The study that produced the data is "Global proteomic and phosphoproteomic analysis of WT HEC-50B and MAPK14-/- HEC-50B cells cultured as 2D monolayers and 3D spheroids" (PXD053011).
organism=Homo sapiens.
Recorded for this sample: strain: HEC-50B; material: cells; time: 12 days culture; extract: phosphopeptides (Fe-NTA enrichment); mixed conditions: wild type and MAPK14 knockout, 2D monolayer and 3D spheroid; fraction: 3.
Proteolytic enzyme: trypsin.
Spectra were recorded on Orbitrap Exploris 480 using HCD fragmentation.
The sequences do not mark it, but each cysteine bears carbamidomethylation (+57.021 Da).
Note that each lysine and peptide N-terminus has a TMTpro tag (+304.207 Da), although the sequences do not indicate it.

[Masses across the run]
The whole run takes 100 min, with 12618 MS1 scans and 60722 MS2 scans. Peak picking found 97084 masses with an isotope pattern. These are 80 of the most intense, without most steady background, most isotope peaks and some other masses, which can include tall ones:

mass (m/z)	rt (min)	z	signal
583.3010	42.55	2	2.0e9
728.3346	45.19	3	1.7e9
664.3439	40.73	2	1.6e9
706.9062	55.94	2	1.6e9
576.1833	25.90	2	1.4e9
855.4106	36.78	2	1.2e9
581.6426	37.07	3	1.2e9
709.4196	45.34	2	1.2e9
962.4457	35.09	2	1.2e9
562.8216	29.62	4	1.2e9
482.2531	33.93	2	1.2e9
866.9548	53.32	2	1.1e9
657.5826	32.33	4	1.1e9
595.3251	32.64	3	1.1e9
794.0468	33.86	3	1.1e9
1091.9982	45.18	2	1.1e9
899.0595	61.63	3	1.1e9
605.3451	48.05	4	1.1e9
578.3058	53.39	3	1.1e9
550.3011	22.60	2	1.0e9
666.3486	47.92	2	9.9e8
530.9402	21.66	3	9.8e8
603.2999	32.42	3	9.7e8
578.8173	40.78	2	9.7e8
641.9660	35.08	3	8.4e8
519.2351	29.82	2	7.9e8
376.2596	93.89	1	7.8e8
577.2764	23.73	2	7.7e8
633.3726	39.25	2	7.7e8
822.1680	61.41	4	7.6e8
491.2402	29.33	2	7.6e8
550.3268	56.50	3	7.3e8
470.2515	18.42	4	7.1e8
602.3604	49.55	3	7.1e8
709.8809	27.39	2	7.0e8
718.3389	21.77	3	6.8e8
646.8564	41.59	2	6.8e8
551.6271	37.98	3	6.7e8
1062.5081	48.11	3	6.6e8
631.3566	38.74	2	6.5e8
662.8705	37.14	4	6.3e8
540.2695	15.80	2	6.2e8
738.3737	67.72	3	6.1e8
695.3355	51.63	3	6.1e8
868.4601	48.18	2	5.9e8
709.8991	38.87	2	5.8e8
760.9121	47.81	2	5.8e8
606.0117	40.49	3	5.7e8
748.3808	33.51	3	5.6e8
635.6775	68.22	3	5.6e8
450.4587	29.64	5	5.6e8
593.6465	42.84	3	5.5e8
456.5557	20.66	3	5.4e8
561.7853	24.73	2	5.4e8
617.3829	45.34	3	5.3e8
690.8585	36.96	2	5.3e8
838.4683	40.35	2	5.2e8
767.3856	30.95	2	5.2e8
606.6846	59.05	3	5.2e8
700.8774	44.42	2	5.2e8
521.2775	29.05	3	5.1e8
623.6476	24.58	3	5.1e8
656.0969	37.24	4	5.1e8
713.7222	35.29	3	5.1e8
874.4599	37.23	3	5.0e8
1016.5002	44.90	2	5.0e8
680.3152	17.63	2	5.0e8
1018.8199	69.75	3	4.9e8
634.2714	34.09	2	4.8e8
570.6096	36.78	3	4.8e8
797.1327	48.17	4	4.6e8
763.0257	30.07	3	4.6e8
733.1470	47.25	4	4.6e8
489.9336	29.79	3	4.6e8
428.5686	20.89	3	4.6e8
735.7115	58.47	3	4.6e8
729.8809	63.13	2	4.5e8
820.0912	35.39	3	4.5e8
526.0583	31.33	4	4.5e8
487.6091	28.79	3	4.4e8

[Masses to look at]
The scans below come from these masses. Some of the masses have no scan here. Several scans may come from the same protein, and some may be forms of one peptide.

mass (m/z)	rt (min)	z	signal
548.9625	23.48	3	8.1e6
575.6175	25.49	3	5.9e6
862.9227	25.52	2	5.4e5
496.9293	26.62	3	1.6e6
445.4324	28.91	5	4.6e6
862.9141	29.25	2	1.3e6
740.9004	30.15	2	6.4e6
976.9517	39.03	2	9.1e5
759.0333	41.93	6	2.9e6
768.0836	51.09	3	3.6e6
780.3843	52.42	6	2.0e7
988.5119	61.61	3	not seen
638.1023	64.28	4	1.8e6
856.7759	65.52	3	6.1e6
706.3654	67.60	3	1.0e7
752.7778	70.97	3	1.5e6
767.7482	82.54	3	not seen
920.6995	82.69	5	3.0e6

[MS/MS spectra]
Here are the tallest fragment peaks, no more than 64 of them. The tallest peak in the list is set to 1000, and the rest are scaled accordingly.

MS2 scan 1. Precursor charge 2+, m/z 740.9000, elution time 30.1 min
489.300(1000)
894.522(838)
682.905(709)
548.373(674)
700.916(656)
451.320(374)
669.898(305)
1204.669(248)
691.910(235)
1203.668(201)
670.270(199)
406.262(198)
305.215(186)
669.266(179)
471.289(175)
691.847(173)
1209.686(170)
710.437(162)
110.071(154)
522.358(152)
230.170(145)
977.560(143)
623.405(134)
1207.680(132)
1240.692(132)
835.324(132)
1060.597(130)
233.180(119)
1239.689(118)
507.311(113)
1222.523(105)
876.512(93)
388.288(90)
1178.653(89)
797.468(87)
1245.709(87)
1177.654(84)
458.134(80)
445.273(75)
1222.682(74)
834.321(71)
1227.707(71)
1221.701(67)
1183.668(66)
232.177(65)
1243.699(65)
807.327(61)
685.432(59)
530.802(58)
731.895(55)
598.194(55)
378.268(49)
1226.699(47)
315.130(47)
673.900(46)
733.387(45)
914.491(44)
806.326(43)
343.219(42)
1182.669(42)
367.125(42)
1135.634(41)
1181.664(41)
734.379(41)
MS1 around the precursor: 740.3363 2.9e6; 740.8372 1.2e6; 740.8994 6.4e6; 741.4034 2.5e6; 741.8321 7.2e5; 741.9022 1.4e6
Putative peptide: TT[Phospho]PSSTAK
Confidence: almost certain, 98%
Peak identities: 489.300 -> b2-H3PO4, 894.522 -> y6, 451.320 -> y1, 691.910 -> precursor-H3PO4++, 406.262 -> b1, 305.215 -> cleaved tag, 710.437 -> y4, 522.358 -> y2, 977.560 -> y7-H3PO4, 623.405 -> y3, 876.512 -> y6-H2O, 797.468 -> y5, 731.895 -> precursor-H2O++, 378.268 -> a1

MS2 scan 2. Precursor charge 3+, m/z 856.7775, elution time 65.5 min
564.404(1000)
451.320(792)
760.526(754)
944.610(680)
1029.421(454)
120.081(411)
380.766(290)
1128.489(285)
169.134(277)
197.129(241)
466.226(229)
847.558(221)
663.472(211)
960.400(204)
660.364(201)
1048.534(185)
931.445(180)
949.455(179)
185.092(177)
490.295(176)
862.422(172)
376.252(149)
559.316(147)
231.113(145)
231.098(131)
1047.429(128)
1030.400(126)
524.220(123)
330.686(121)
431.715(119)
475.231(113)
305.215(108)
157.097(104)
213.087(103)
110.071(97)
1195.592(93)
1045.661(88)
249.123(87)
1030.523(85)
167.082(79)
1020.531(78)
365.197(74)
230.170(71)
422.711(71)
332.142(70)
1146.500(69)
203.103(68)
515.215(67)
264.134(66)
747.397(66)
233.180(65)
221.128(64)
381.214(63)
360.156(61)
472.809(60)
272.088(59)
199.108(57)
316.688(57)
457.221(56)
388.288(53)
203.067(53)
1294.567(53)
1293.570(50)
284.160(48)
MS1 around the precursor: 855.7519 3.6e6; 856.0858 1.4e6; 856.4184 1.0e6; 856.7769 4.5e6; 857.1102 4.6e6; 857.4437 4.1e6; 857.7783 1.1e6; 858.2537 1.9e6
Putative peptide: ANS[Phospho]TSDSVFTETPSPVLK
Confidence: highly likely, 85%
Alternative assignments: ANST[Phospho]SDSVFTETPSPVLK (less likely, 10%)
Peak identities (top candidate): 564.404 -> y2, 451.320 -> y1, 760.526 -> y4, 944.610 -> y6, 1029.421 -> b7-H2O, 120.081 -> F immonium, 380.766 -> y4++, 1128.489 -> b8-H2O, 169.134 -> internal PV-CO, 197.129 -> internal PV, 847.558 -> y5, 663.472 -> y3, 960.400 -> b6, 660.364 -> b4-H3PO4, 949.455 -> b7-H3PO4, 185.092 -> internal PS, 490.295 -> b2, 862.422 -> b6-H3PO4, 376.252 -> b1, 559.316 -> b3-H3PO4, 231.113 -> internal FT-H2O, 231.098 -> internal TE, 1047.429 -> b7, 1030.400 -> b7-NH3, 305.215 -> cleaved tag, 157.097 -> internal PS-CO, 213.087 -> internal TE-H2O, 1195.592 -> b9-H3PO4, 1045.661 -> y7, 249.123 -> internal FT, 167.082 -> internal PS-H2O, 332.142 -> internal TET, 1146.500 -> b8, 203.103 -> internal TE-CO, 747.397 -> b5-H3PO4, 221.128 -> internal FT-CO, 381.214 -> internal PSPV, 472.809 -> y6++, 199.108 -> internal TP, 203.067 -> internal SD, 1294.567 -> b9 isotope, 1293.570 -> b9, 284.160 -> internal SPV

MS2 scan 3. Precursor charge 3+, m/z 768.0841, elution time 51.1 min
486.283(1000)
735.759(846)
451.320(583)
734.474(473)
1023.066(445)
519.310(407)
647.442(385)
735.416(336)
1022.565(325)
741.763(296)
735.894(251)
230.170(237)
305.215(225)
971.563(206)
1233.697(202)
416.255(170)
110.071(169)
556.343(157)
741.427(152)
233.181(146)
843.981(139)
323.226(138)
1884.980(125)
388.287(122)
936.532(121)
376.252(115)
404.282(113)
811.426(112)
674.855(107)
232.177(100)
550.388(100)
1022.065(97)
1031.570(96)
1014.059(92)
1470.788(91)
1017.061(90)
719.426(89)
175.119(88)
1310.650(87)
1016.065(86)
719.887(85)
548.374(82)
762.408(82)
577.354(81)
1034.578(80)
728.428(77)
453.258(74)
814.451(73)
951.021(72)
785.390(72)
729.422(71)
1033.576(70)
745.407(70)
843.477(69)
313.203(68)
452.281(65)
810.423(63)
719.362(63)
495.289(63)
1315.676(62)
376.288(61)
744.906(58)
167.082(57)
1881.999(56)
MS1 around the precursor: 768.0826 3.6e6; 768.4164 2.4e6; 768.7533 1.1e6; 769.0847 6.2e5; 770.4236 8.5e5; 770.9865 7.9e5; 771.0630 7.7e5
Putative peptide: VDVGRAS[Phospho]PLSSDSPVK
Confidence: almost certain, 98%
Peak identities: 486.283 -> b7-H3PO4++, 451.320 -> y1, 734.474 -> y4, 519.310 -> b2, 647.442 -> y3, 735.416 -> precursor-H3PO4+++, 735.894 -> b12-H3PO4++, 305.215 -> cleaved tag, 971.563 -> b7-H3PO4, 1233.697 -> y9, 416.255 -> b5++, 843.981 -> y14-H3PO4++ isotope, 936.532 -> y6, 404.282 -> b1, 674.855 -> b10-H2O++, 550.388 -> y2, 1470.788 -> b12-H3PO4, 762.408 -> precursor-NH3+++, 843.477 -> y14-H3PO4++, 376.288 -> a1

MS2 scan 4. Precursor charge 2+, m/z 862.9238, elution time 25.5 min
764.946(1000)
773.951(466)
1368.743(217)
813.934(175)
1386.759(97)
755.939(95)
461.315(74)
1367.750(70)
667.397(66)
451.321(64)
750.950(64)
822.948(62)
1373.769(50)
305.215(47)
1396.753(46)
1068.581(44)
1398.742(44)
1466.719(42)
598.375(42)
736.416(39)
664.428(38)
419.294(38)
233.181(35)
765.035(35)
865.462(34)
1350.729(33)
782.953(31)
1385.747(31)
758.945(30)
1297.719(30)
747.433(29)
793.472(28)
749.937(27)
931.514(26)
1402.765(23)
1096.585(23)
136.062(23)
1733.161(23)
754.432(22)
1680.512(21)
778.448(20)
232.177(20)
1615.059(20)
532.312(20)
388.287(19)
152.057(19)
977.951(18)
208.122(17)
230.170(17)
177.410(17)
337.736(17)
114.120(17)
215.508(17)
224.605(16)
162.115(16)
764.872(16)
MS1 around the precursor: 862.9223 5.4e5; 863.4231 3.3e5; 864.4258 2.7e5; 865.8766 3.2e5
Putative peptide: RHS[Phospho]S[Phospho]EGGVK
Confidence: highly likely, 90%
Peak identities: 813.934 -> precursor-H3PO4++, 461.315 -> b1, 667.397 -> b3-H3PO4, 451.321 -> y1, 305.215 -> cleaved tag, 598.375 -> b2, 664.428 -> y4, 793.472 -> y5

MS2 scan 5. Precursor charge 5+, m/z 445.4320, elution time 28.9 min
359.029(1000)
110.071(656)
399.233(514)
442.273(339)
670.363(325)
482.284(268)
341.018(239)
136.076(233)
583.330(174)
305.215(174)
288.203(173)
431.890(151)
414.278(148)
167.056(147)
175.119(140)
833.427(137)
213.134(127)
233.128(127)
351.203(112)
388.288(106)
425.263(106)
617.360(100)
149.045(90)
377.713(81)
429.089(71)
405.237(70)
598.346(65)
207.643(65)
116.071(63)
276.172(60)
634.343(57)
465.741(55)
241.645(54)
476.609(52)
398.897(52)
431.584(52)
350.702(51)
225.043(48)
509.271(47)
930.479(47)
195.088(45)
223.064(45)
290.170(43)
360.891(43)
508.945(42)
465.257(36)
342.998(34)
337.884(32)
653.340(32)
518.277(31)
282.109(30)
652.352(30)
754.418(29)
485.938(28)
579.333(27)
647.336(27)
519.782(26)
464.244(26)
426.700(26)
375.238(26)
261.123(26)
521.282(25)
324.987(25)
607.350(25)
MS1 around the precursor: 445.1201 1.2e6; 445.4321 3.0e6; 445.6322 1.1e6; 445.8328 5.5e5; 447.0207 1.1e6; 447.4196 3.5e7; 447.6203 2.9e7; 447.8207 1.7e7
Putative peptide: HHKS[Phospho]DPYSTGHLR
Confidence: almost certain, 99%
Peak identities: 110.071 -> H immonium, 442.273 -> b1, 670.363 -> y6, 482.284 -> y4, 136.076 -> Y immonium, 583.330 -> y5, 305.215 -> cleaved tag, 288.203 -> y2, 431.890 -> b5+++, 414.278 -> a1, 175.119 -> y1, 833.427 -> y7, 213.134 -> y3++, 233.128 -> internal PY-CO, 425.263 -> y3, 598.346 -> b5-H3PO4++, 465.741 -> y8++, 241.645 -> y4++, 930.479 -> y8, 195.088 -> internal GH, 290.170 -> b2++, 465.257 -> y4-NH3, 337.884 -> b3+++, 653.340 -> y6-NH3, 652.352 -> y6-H2O, 579.333 -> b2, 647.336 -> b5++, 464.244 -> b6+++, 261.123 -> internal PY

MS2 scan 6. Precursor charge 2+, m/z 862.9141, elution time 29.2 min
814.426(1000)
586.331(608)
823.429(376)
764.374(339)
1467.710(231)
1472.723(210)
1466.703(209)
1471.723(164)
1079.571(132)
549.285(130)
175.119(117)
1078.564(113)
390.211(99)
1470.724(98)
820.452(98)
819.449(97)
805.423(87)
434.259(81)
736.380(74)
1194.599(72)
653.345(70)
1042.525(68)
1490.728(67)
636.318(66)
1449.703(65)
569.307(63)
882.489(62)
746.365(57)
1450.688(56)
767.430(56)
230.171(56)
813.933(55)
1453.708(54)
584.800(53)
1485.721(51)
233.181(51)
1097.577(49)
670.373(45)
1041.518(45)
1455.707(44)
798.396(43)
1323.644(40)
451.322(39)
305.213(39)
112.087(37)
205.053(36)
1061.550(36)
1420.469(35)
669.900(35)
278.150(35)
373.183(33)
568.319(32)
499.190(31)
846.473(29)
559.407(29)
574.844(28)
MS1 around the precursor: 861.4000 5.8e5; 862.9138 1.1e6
Putative peptide: EDSQPPT[Phospho]PVSQR
Confidence: almost certain, 99%
Peak identities: 586.331 -> y5, 764.374 -> b4, 1079.571 -> y10-H3PO4 isotope, 549.285 -> b2, 175.119 -> y1, 1078.564 -> y10-H3PO4, 390.211 -> y3, 434.259 -> b1, 736.380 -> a4, 636.318 -> b3, 569.307 -> y5-NH3, 746.365 -> b4-H2O, 813.933 -> precursor-H3PO4++, 1041.518 -> b7-H3PO4, 305.213 -> cleaved tag, 112.087 -> R-NH3 immonium, 373.183 -> y3-NH3, 568.319 -> y5-H2O

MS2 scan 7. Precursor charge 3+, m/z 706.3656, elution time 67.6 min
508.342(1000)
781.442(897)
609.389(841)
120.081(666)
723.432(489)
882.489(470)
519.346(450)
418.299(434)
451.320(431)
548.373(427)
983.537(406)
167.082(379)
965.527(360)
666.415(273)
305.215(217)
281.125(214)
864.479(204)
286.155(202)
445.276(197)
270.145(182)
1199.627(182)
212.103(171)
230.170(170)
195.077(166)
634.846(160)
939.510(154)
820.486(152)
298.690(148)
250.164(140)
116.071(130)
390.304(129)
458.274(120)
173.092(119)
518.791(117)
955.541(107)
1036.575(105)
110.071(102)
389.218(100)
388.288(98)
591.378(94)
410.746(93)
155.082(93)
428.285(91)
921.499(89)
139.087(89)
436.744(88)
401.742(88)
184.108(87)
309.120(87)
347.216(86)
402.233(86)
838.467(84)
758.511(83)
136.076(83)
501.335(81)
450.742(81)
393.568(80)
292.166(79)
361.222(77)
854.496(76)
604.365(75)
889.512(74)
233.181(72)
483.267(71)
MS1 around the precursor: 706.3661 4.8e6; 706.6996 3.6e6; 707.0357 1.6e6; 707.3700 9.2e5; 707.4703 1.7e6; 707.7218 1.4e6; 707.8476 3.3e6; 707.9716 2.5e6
Putative peptide: LTFDTTFS[Phospho]PNTGK
Confidence: almost certain, 99%
Peak identities: 508.342 -> y2, 781.442 -> b4, 609.389 -> y3, 120.081 -> F immonium, 723.432 -> y4, 882.489 -> b5, 519.346 -> b2, 418.299 -> b1, 451.320 -> y1, 983.537 -> b6, 965.527 -> b6-H2O, 666.415 -> b3, 305.215 -> cleaved tag, 864.479 -> b5-H2O, 1199.627 -> b8-H3PO4, 212.103 -> internal PN, 820.486 -> y5, 390.304 -> a1, 518.791 -> y7-H3PO4++, 955.541 -> a6, 1036.575 -> y7-H3PO4, 591.378 -> y3-H2O, 410.746 -> y5++, 401.742 -> y5-H2O++, 184.108 -> internal PN-CO, 402.233 -> y5-NH3++, 501.335 -> b2-H2O, 854.496 -> a5, 889.512 -> y6-H3PO4

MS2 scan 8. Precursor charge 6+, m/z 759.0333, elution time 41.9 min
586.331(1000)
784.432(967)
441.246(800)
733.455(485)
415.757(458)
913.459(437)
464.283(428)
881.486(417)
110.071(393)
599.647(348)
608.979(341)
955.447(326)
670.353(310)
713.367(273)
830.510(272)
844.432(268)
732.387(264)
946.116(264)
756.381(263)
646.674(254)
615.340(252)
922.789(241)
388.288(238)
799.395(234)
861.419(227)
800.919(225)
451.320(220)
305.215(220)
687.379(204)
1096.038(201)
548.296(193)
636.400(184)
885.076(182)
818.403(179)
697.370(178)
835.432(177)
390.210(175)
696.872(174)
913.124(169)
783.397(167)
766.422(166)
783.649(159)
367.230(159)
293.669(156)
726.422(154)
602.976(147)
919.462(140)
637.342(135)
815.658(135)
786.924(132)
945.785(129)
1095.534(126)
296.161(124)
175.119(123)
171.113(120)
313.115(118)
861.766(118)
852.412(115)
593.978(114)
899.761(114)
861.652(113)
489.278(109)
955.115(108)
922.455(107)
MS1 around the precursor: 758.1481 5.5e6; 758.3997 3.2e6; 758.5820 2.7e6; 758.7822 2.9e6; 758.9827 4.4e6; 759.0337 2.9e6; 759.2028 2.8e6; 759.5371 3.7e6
Against scan 6, this peptide measures about 2824.34 Da heavier. The peaks in common include that scan's y1, y3 and y5.
Putative peptide: NRPGLSYHYAHS[Phospho]HLAEEEGEDKEDSQPPTPVSQR
Confidence: about even, 55%
Alternative assignments: NRPGLSYHYAHSHLAEEEGEDKEDS[Phospho]QPPTPVSQR (less likely, 30%)
Peak identities (top candidate): 586.331 -> y5, 784.432 -> y7, 441.246 -> y8++, 881.486 -> y8, 110.071 -> H immonium, 670.353 -> y6-NH3, 732.387 -> b10++, 615.340 -> b8++, 800.919 -> b11++, 305.215 -> cleaved tag, 687.379 -> y6, 697.370 -> b9++ isotope, 835.432 -> b12-H3PO4++, 390.210 -> y3, 696.872 -> b9++, 766.422 -> y7-H2O, 293.669 -> y5++, 296.161 -> internal PPT, 175.119 -> y1, 489.278 -> y4

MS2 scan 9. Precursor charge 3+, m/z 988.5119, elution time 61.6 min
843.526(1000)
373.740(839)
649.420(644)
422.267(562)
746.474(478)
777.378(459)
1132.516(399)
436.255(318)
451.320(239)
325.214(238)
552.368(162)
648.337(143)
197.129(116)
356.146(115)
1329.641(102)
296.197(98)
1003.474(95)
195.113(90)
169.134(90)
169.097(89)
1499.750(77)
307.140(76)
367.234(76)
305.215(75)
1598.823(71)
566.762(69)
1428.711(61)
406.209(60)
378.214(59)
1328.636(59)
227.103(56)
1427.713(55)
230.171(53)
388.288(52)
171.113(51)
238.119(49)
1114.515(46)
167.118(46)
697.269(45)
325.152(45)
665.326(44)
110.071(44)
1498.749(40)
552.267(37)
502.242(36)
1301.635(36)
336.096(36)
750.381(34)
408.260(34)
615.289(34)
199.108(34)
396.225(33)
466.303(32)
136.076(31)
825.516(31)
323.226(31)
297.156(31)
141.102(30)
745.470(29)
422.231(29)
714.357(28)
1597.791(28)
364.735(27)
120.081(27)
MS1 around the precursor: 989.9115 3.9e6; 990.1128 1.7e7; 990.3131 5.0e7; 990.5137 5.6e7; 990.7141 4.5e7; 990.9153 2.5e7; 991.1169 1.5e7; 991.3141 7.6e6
Putative peptide: MPDEPEEPVVAVSS[Phospho]PAVPPPTK via the M+2 peak
Confidence: more likely than not, 75%
Alternative assignments: MPDEPEEPVVAVS[Phospho]SPAVPPPTK via the M+2 peak (less likely, 20%)
Peak identities (top candidate): 843.526 -> y5, 373.740 -> y4++, 649.420 -> y3, 422.267 -> y5++, 746.474 -> y4, 777.378 -> b4, 1132.516 -> b7, 436.255 -> b1, 451.320 -> y1, 325.214 -> y3++, 552.368 -> y2, 648.337 -> b3, 197.129 -> internal PV, 356.146 -> internal EPE, 1329.641 -> b9 isotope, 296.197 -> internal PVV, 1003.474 -> b6, 195.113 -> internal PP, 169.134 -> internal PV-CO, 169.097 -> internal PA, 1499.750 -> b11 isotope, 367.234 -> internal PVVA, 305.215 -> cleaved tag, 1428.711 -> b10 isotope, 1328.636 -> b9, 227.103 -> internal EP, 1427.713 -> b10, 171.113 -> internal VA, 1114.515 -> b7-H2O, 167.118 -> internal PP-CO, 697.269 -> internal PDEPEE, 1498.749 -> b11, 552.267 -> internal PEEPV, 336.096 -> internal S[Phospho]PA, 408.260 -> a1, 199.108 -> internal PT, 466.303 -> internal PVVAV, 825.516 -> y5-H2O, 141.102 -> internal PA-CO, 364.735 -> y4-H2O++

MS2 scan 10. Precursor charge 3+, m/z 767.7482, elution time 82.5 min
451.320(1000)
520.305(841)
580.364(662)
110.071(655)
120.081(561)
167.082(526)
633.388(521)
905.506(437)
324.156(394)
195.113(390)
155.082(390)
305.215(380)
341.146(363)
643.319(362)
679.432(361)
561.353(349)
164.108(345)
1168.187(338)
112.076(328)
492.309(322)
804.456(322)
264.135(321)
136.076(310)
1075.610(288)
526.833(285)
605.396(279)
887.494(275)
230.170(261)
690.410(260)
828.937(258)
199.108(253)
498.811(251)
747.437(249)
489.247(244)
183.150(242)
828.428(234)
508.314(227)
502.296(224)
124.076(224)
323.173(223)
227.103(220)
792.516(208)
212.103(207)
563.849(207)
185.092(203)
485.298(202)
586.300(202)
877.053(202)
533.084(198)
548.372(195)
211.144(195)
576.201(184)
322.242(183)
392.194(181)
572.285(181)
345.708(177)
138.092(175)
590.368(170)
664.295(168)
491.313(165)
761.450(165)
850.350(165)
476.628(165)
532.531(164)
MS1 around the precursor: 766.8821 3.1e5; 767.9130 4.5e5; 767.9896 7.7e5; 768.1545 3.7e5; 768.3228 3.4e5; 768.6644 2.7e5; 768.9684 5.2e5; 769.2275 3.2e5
Putative peptide: GGTLGGGTLGPPSPPGAPSPPEP
Confidence: more likely than not, 80%
Peak identities: 520.305 -> b3, 633.388 -> b4, 905.506 -> b8, 324.156 -> y3-H2O, 305.215 -> cleaved tag, 492.309 -> a3, 804.456 -> b7, 1075.610 -> b10, 605.396 -> a4, 887.494 -> b8-H2O, 690.410 -> b5, 747.437 -> b6, 502.296 -> b3-H2O, 323.173 -> internal PPGA, 227.103 -> y2-H2O

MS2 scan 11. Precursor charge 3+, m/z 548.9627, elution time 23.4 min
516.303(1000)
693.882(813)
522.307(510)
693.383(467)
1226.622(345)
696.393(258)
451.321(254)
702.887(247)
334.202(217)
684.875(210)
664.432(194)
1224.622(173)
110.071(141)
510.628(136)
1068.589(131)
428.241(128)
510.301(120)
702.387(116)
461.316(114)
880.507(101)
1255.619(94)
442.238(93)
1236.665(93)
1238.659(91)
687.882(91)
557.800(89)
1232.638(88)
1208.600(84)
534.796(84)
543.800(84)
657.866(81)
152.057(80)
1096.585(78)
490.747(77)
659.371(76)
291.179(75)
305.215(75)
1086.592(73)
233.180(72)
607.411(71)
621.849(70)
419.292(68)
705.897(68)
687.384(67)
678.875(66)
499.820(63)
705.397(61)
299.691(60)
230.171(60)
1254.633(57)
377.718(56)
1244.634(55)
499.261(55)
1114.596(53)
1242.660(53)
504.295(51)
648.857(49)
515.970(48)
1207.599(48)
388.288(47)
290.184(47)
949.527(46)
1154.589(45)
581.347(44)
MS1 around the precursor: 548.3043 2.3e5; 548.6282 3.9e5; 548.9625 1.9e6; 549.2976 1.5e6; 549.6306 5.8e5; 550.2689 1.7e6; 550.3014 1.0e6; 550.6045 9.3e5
Against scan 4, the neutral mass is about 79.97 Da lighter. Recurring here: scan 4's b1, y1 and y4.
Putative peptide: RHS[Phospho]SEGGVK
Confidence: almost certain, 98%
Peak identities: 516.303 -> precursor-H3PO4+++, 451.321 -> y1, 334.202 -> b3-H3PO4++, 664.432 -> y4, 110.071 -> H immonium, 461.316 -> b1, 880.507 -> y6, 442.238 -> b5-H3PO4++, 543.800 -> y8-H3PO4++, 1096.585 -> b8-H3PO4, 291.179 -> b2-NH3++, 305.215 -> cleaved tag, 1086.592 -> y8-H3PO4, 607.411 -> y3, 299.691 -> b2++, 377.718 -> b4-H3PO4++, 499.261 -> b7-H3PO4++, 949.527 -> y7-H3PO4, 581.347 -> b2-NH3

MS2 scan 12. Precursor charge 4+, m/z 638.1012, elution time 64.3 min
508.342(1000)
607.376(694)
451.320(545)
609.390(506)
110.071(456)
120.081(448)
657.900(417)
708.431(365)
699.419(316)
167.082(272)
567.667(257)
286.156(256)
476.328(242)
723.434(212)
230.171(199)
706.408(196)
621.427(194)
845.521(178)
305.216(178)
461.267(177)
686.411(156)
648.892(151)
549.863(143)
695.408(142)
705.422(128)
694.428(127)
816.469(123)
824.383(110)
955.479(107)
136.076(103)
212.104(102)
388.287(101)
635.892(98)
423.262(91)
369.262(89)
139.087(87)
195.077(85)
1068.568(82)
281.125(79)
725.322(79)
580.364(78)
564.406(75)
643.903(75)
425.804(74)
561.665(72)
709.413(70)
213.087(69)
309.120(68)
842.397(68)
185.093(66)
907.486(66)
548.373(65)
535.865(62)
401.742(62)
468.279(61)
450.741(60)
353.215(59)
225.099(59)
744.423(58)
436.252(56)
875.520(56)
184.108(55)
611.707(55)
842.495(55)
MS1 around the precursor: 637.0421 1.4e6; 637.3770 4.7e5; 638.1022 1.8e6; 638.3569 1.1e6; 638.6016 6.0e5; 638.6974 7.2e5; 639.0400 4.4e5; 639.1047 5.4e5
Against scan 7, this peptide measures about 432.30 Da heavier. The peaks in common include that scan's y1, y2, y3 and y4.
Putative peptide: KLTFDTTFS[Phospho]PNTGK
Confidence: about even, 60%
Alternative assignments: KLTFDT[Phospho]TFSPNTGK (less likely, 20%); KLTFDTT[Phospho]FSPNTGK (less likely, 20%)
Peak identities (top candidate): 508.342 -> y2, 607.376 -> b5++, 451.320 -> y1, 609.390 -> y3, 120.081 -> F immonium, 657.900 -> b6++, 708.431 -> b7++, 699.419 -> b7-H2O++, 476.328 -> b3++, 723.434 -> y4, 706.408 -> y4-NH3, 305.216 -> cleaved tag, 648.892 -> b6-H2O++, 549.863 -> b4++, 705.422 -> y4-H2O, 816.469 -> b9-H3PO4++, 212.104 -> internal PN, 369.262 -> b1++, 425.804 -> b2++, 401.742 -> y5-H2O++, 353.215 -> y4-H2O++, 184.108 -> internal PN-CO

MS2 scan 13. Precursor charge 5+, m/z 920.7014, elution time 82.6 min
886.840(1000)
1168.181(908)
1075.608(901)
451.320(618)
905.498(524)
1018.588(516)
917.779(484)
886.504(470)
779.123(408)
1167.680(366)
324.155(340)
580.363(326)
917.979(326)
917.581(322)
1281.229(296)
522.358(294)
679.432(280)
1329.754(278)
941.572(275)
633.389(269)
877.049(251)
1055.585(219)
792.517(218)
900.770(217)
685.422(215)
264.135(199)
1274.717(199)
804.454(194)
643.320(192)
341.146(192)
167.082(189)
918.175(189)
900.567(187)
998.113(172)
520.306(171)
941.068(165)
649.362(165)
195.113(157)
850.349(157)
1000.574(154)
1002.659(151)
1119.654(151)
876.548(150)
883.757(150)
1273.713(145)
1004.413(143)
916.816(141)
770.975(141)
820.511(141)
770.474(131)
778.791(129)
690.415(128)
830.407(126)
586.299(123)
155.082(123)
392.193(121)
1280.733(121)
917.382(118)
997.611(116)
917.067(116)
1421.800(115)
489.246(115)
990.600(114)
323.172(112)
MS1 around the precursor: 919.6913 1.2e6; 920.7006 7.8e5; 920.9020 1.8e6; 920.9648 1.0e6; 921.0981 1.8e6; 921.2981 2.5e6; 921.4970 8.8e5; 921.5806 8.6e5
Putative peptide: GGTLGGGTLGPPS[Phospho]PPGAPSPPEPGGEIELVFRPHPLLVEK
Confidence: about even, 50%
Alternative assignments: GGTLGGGTLGPPSPPGAPS[Phospho]PPEPGGEIELVFRPHPLLVEK (about even, 40%)
Peak identities (top candidate): 886.840 -> y21+++ isotope, 1168.181 -> y18++ isotope, 1075.608 -> b10, 451.320 -> y1, 905.498 -> b8, 1018.588 -> b9, 886.504 -> y21+++, 1167.680 -> y18++, 324.155 -> internal PPE, 580.363 -> y2, 1281.229 -> y20++ isotope, 679.432 -> y3, 941.572 -> y13++ isotope, 633.389 -> b4, 877.049 -> y12++ isotope, 792.517 -> y4, 804.454 -> b7, 341.146 -> internal EPGG, 998.113 -> y14++ isotope, 520.306 -> b3, 941.068 -> y13++, 1000.574 -> b9-H2O, 1002.659 -> y6, 876.548 -> y12++, 770.975 -> y10++ isotope, 770.474 -> y10++, 778.791 -> y18+++, 690.415 -> b5, 1280.733 -> y20++, 997.611 -> y14++, 323.172 -> internal PPGA

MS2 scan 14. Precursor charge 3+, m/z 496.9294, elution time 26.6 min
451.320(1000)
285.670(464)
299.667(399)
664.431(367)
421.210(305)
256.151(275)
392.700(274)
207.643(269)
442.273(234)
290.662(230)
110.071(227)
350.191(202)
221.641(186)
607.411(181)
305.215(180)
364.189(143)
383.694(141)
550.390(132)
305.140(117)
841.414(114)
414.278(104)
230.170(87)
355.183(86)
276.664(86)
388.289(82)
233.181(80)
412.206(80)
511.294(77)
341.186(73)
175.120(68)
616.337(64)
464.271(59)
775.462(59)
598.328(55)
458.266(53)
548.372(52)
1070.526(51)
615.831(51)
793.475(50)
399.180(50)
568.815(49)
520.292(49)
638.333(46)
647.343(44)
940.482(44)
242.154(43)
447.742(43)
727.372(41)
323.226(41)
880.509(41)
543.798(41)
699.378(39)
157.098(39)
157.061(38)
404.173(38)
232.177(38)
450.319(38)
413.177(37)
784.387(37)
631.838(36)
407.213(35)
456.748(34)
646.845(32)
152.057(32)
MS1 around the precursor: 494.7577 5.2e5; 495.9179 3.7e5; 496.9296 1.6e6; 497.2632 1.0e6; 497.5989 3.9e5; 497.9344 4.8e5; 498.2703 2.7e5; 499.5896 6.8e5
Compared with scan 11, the neutral mass is about 156.10 Da lighter. The peaks in common include that scan's y1, y3, y4 and y6. Moved by the same mass, divided by the ion's charge: that scan's b2++ to 221.641 (b1++ here).
Putative peptide: HS[Phospho]SEGGVK
Confidence: almost certain, 99%
Peak identities: 451.320 -> y1, 299.667 -> b3-H3PO4++, 664.431 -> y4, 421.210 -> b6-H3PO4++, 256.151 -> b2-H3PO4++, 392.700 -> b5-H3PO4++, 442.273 -> b1, 110.071 -> H immonium, 221.641 -> b1++, 607.411 -> y3, 305.215 -> cleaved tag, 364.189 -> b4-H3PO4++, 550.390 -> y2, 305.140 -> b2++, 841.414 -> b6-H3PO4, 414.278 -> a1, 511.294 -> b2-H3PO4, 464.271 -> precursor-H3PO4+++, 775.462 -> y5-H2O, 598.328 -> b3-H3PO4, 793.475 -> y5, 940.482 -> b7-H3PO4, 727.372 -> b4-H3PO4, 880.509 -> y6, 157.098 -> internal GV, 404.173 -> b4-H2O++, 413.177 -> b4++, 784.387 -> b5-H3PO4

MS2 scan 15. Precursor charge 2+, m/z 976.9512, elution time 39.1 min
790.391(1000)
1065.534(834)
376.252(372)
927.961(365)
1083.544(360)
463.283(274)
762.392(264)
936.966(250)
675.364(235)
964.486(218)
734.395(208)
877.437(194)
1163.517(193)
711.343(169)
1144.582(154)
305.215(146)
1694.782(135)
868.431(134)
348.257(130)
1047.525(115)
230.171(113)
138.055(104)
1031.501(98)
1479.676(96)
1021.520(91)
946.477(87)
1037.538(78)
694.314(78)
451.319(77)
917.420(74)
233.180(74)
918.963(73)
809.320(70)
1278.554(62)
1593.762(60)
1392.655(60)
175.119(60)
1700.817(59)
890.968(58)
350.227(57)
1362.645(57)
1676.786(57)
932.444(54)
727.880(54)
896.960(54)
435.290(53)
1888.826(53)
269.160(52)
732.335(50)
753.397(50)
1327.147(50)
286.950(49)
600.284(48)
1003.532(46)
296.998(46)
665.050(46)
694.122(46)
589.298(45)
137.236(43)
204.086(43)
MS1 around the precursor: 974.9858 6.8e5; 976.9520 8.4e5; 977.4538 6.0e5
Putative peptide: ASPDDPSGLPGRS[Phospho]PDT
Confidence: almost certain, 99%
Peak identities: 790.391 -> b5, 1065.534 -> y11-H3PO4, 376.252 -> b1, 927.961 -> precursor-H3PO4++, 463.283 -> b2, 762.392 -> b13-H3PO4++, 675.364 -> b4, 1163.517 -> y11, 711.343 -> y7-H3PO4, 1144.582 -> b9, 305.215 -> cleaved tag, 868.431 -> b15-H3PO4++, 348.257 -> a1, 1031.501 -> b8, 1479.676 -> y15-H3PO4, 917.420 -> b15++, 809.320 -> y7, 1392.655 -> y14-H3PO4, 1700.817 -> b14-H2O, 727.880 -> b12++, 435.290 -> a2

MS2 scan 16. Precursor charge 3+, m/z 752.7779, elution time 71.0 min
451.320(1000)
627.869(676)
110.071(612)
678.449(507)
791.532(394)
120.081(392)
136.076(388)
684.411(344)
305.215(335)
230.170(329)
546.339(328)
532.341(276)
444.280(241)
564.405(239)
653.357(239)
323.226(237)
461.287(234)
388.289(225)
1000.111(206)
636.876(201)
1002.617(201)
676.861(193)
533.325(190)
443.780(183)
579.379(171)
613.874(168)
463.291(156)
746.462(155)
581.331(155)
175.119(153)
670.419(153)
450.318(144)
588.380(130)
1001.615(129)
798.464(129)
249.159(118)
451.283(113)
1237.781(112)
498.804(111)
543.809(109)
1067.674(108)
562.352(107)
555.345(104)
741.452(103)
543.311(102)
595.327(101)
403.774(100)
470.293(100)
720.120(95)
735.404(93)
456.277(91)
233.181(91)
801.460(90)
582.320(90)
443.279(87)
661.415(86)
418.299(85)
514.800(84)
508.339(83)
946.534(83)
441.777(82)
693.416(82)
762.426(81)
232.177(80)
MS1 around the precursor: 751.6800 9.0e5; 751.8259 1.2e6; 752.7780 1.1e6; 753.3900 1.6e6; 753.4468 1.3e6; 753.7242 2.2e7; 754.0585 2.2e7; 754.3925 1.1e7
Putative peptide: KS[Phospho]DGIYIINLK
Confidence: almost certain, 99%
Peak identities: 451.320 -> y1, 627.869 -> b6-H3PO4++, 678.449 -> y3, 791.532 -> y4, 136.076 -> Y immonium, 684.411 -> b7-H3PO4++, 305.215 -> cleaved tag, 546.339 -> b5-H3PO4++, 564.405 -> y2, 461.287 -> b3-H3PO4++, 676.861 -> b6++, 1237.781 -> y8, 1067.674 -> y6, 595.327 -> b5++, 403.774 -> b2-H3PO4++, 720.120 -> precursor-H3PO4+++, 661.415 -> y3-NH3

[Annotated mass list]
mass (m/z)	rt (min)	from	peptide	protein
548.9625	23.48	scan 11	RHS[Phospho]SEGGVK	THEMIS2
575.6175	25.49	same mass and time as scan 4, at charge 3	RHS[Phospho]S[Phospho]EGGVK	THEMIS2
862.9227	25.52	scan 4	RHS[Phospho]S[Phospho]EGGVK	THEMIS2
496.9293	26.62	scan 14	HS[Phospho]SEGGVK	THEMIS2
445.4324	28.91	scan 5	HHKS[Phospho]DPYSTGHLR	BRD4
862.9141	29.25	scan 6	EDSQPPT[Phospho]PVSQR	DPF2
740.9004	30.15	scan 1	TT[Phospho]PSSTAK	BRD4
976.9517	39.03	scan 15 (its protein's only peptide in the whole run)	ASPDDPSGLPGRS[Phospho]PDT	PARP10 (rests on one peptide)
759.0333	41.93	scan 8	NRPGLSYHYAHS[Phospho]HLAEEEGEDKEDSQPPTPVSQR (site uncertain)	DPF2
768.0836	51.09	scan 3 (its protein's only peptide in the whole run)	VDVGRAS[Phospho]PLSSDSPVK	C2CD2 (rests on one peptide)
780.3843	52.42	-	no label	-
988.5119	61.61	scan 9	MPDEPEEPVVAVSS[Phospho]PAVPPPTK via the M+2 peak (site uncertain)	BRD4
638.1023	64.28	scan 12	KLTFDTTFS[Phospho]PNTGK (site uncertain)	VDAC2
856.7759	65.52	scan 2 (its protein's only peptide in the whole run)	ANS[Phospho]TSDSVFTETPSPVLK (site uncertain)	CDC42EP3 (rests on one peptide)
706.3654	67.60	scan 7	LTFDTTFS[Phospho]PNTGK	VDAC2
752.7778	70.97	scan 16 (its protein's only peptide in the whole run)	KS[Phospho]DGIYIINLK	RPSA2 (or a close relative) (rests on one peptide)
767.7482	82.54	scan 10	GGTLGGGTLGPPSPPGAPSPPEP (uncertain)	RING1, if the peptide is right
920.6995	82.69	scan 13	GGTLGGGTLGPPS[Phospho]PPGAPSPPEPGGEIELVFRPHPLLVEK (site uncertain)	RING1

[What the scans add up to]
- Scans 1, 5 and 9: 3 peptides of Bromodomain-containing protein 4 (BRD4, O60885). These scans cover residues 457-478, 1048-1060 and 1211-1218 of its 1362 residues.
- Scans 4, 11 and 14: 2 peptides of Protein THEMIS2 (THEMIS2, Q5TEJ8). These scans cover residues 565-573 of its 643 residues.
- Scans 6 and 8: 2 peptides of Zinc finger protein ubi-d4 (DPF2, Q92785). These scans cover residues 220-253 of its 391 residues.
- Scans 7 and 12: 2 peptides of Non-selective voltage-gated ion channel VDAC2 (VDAC2, P45880). These scans cover residues 107-120 of its 294 residues.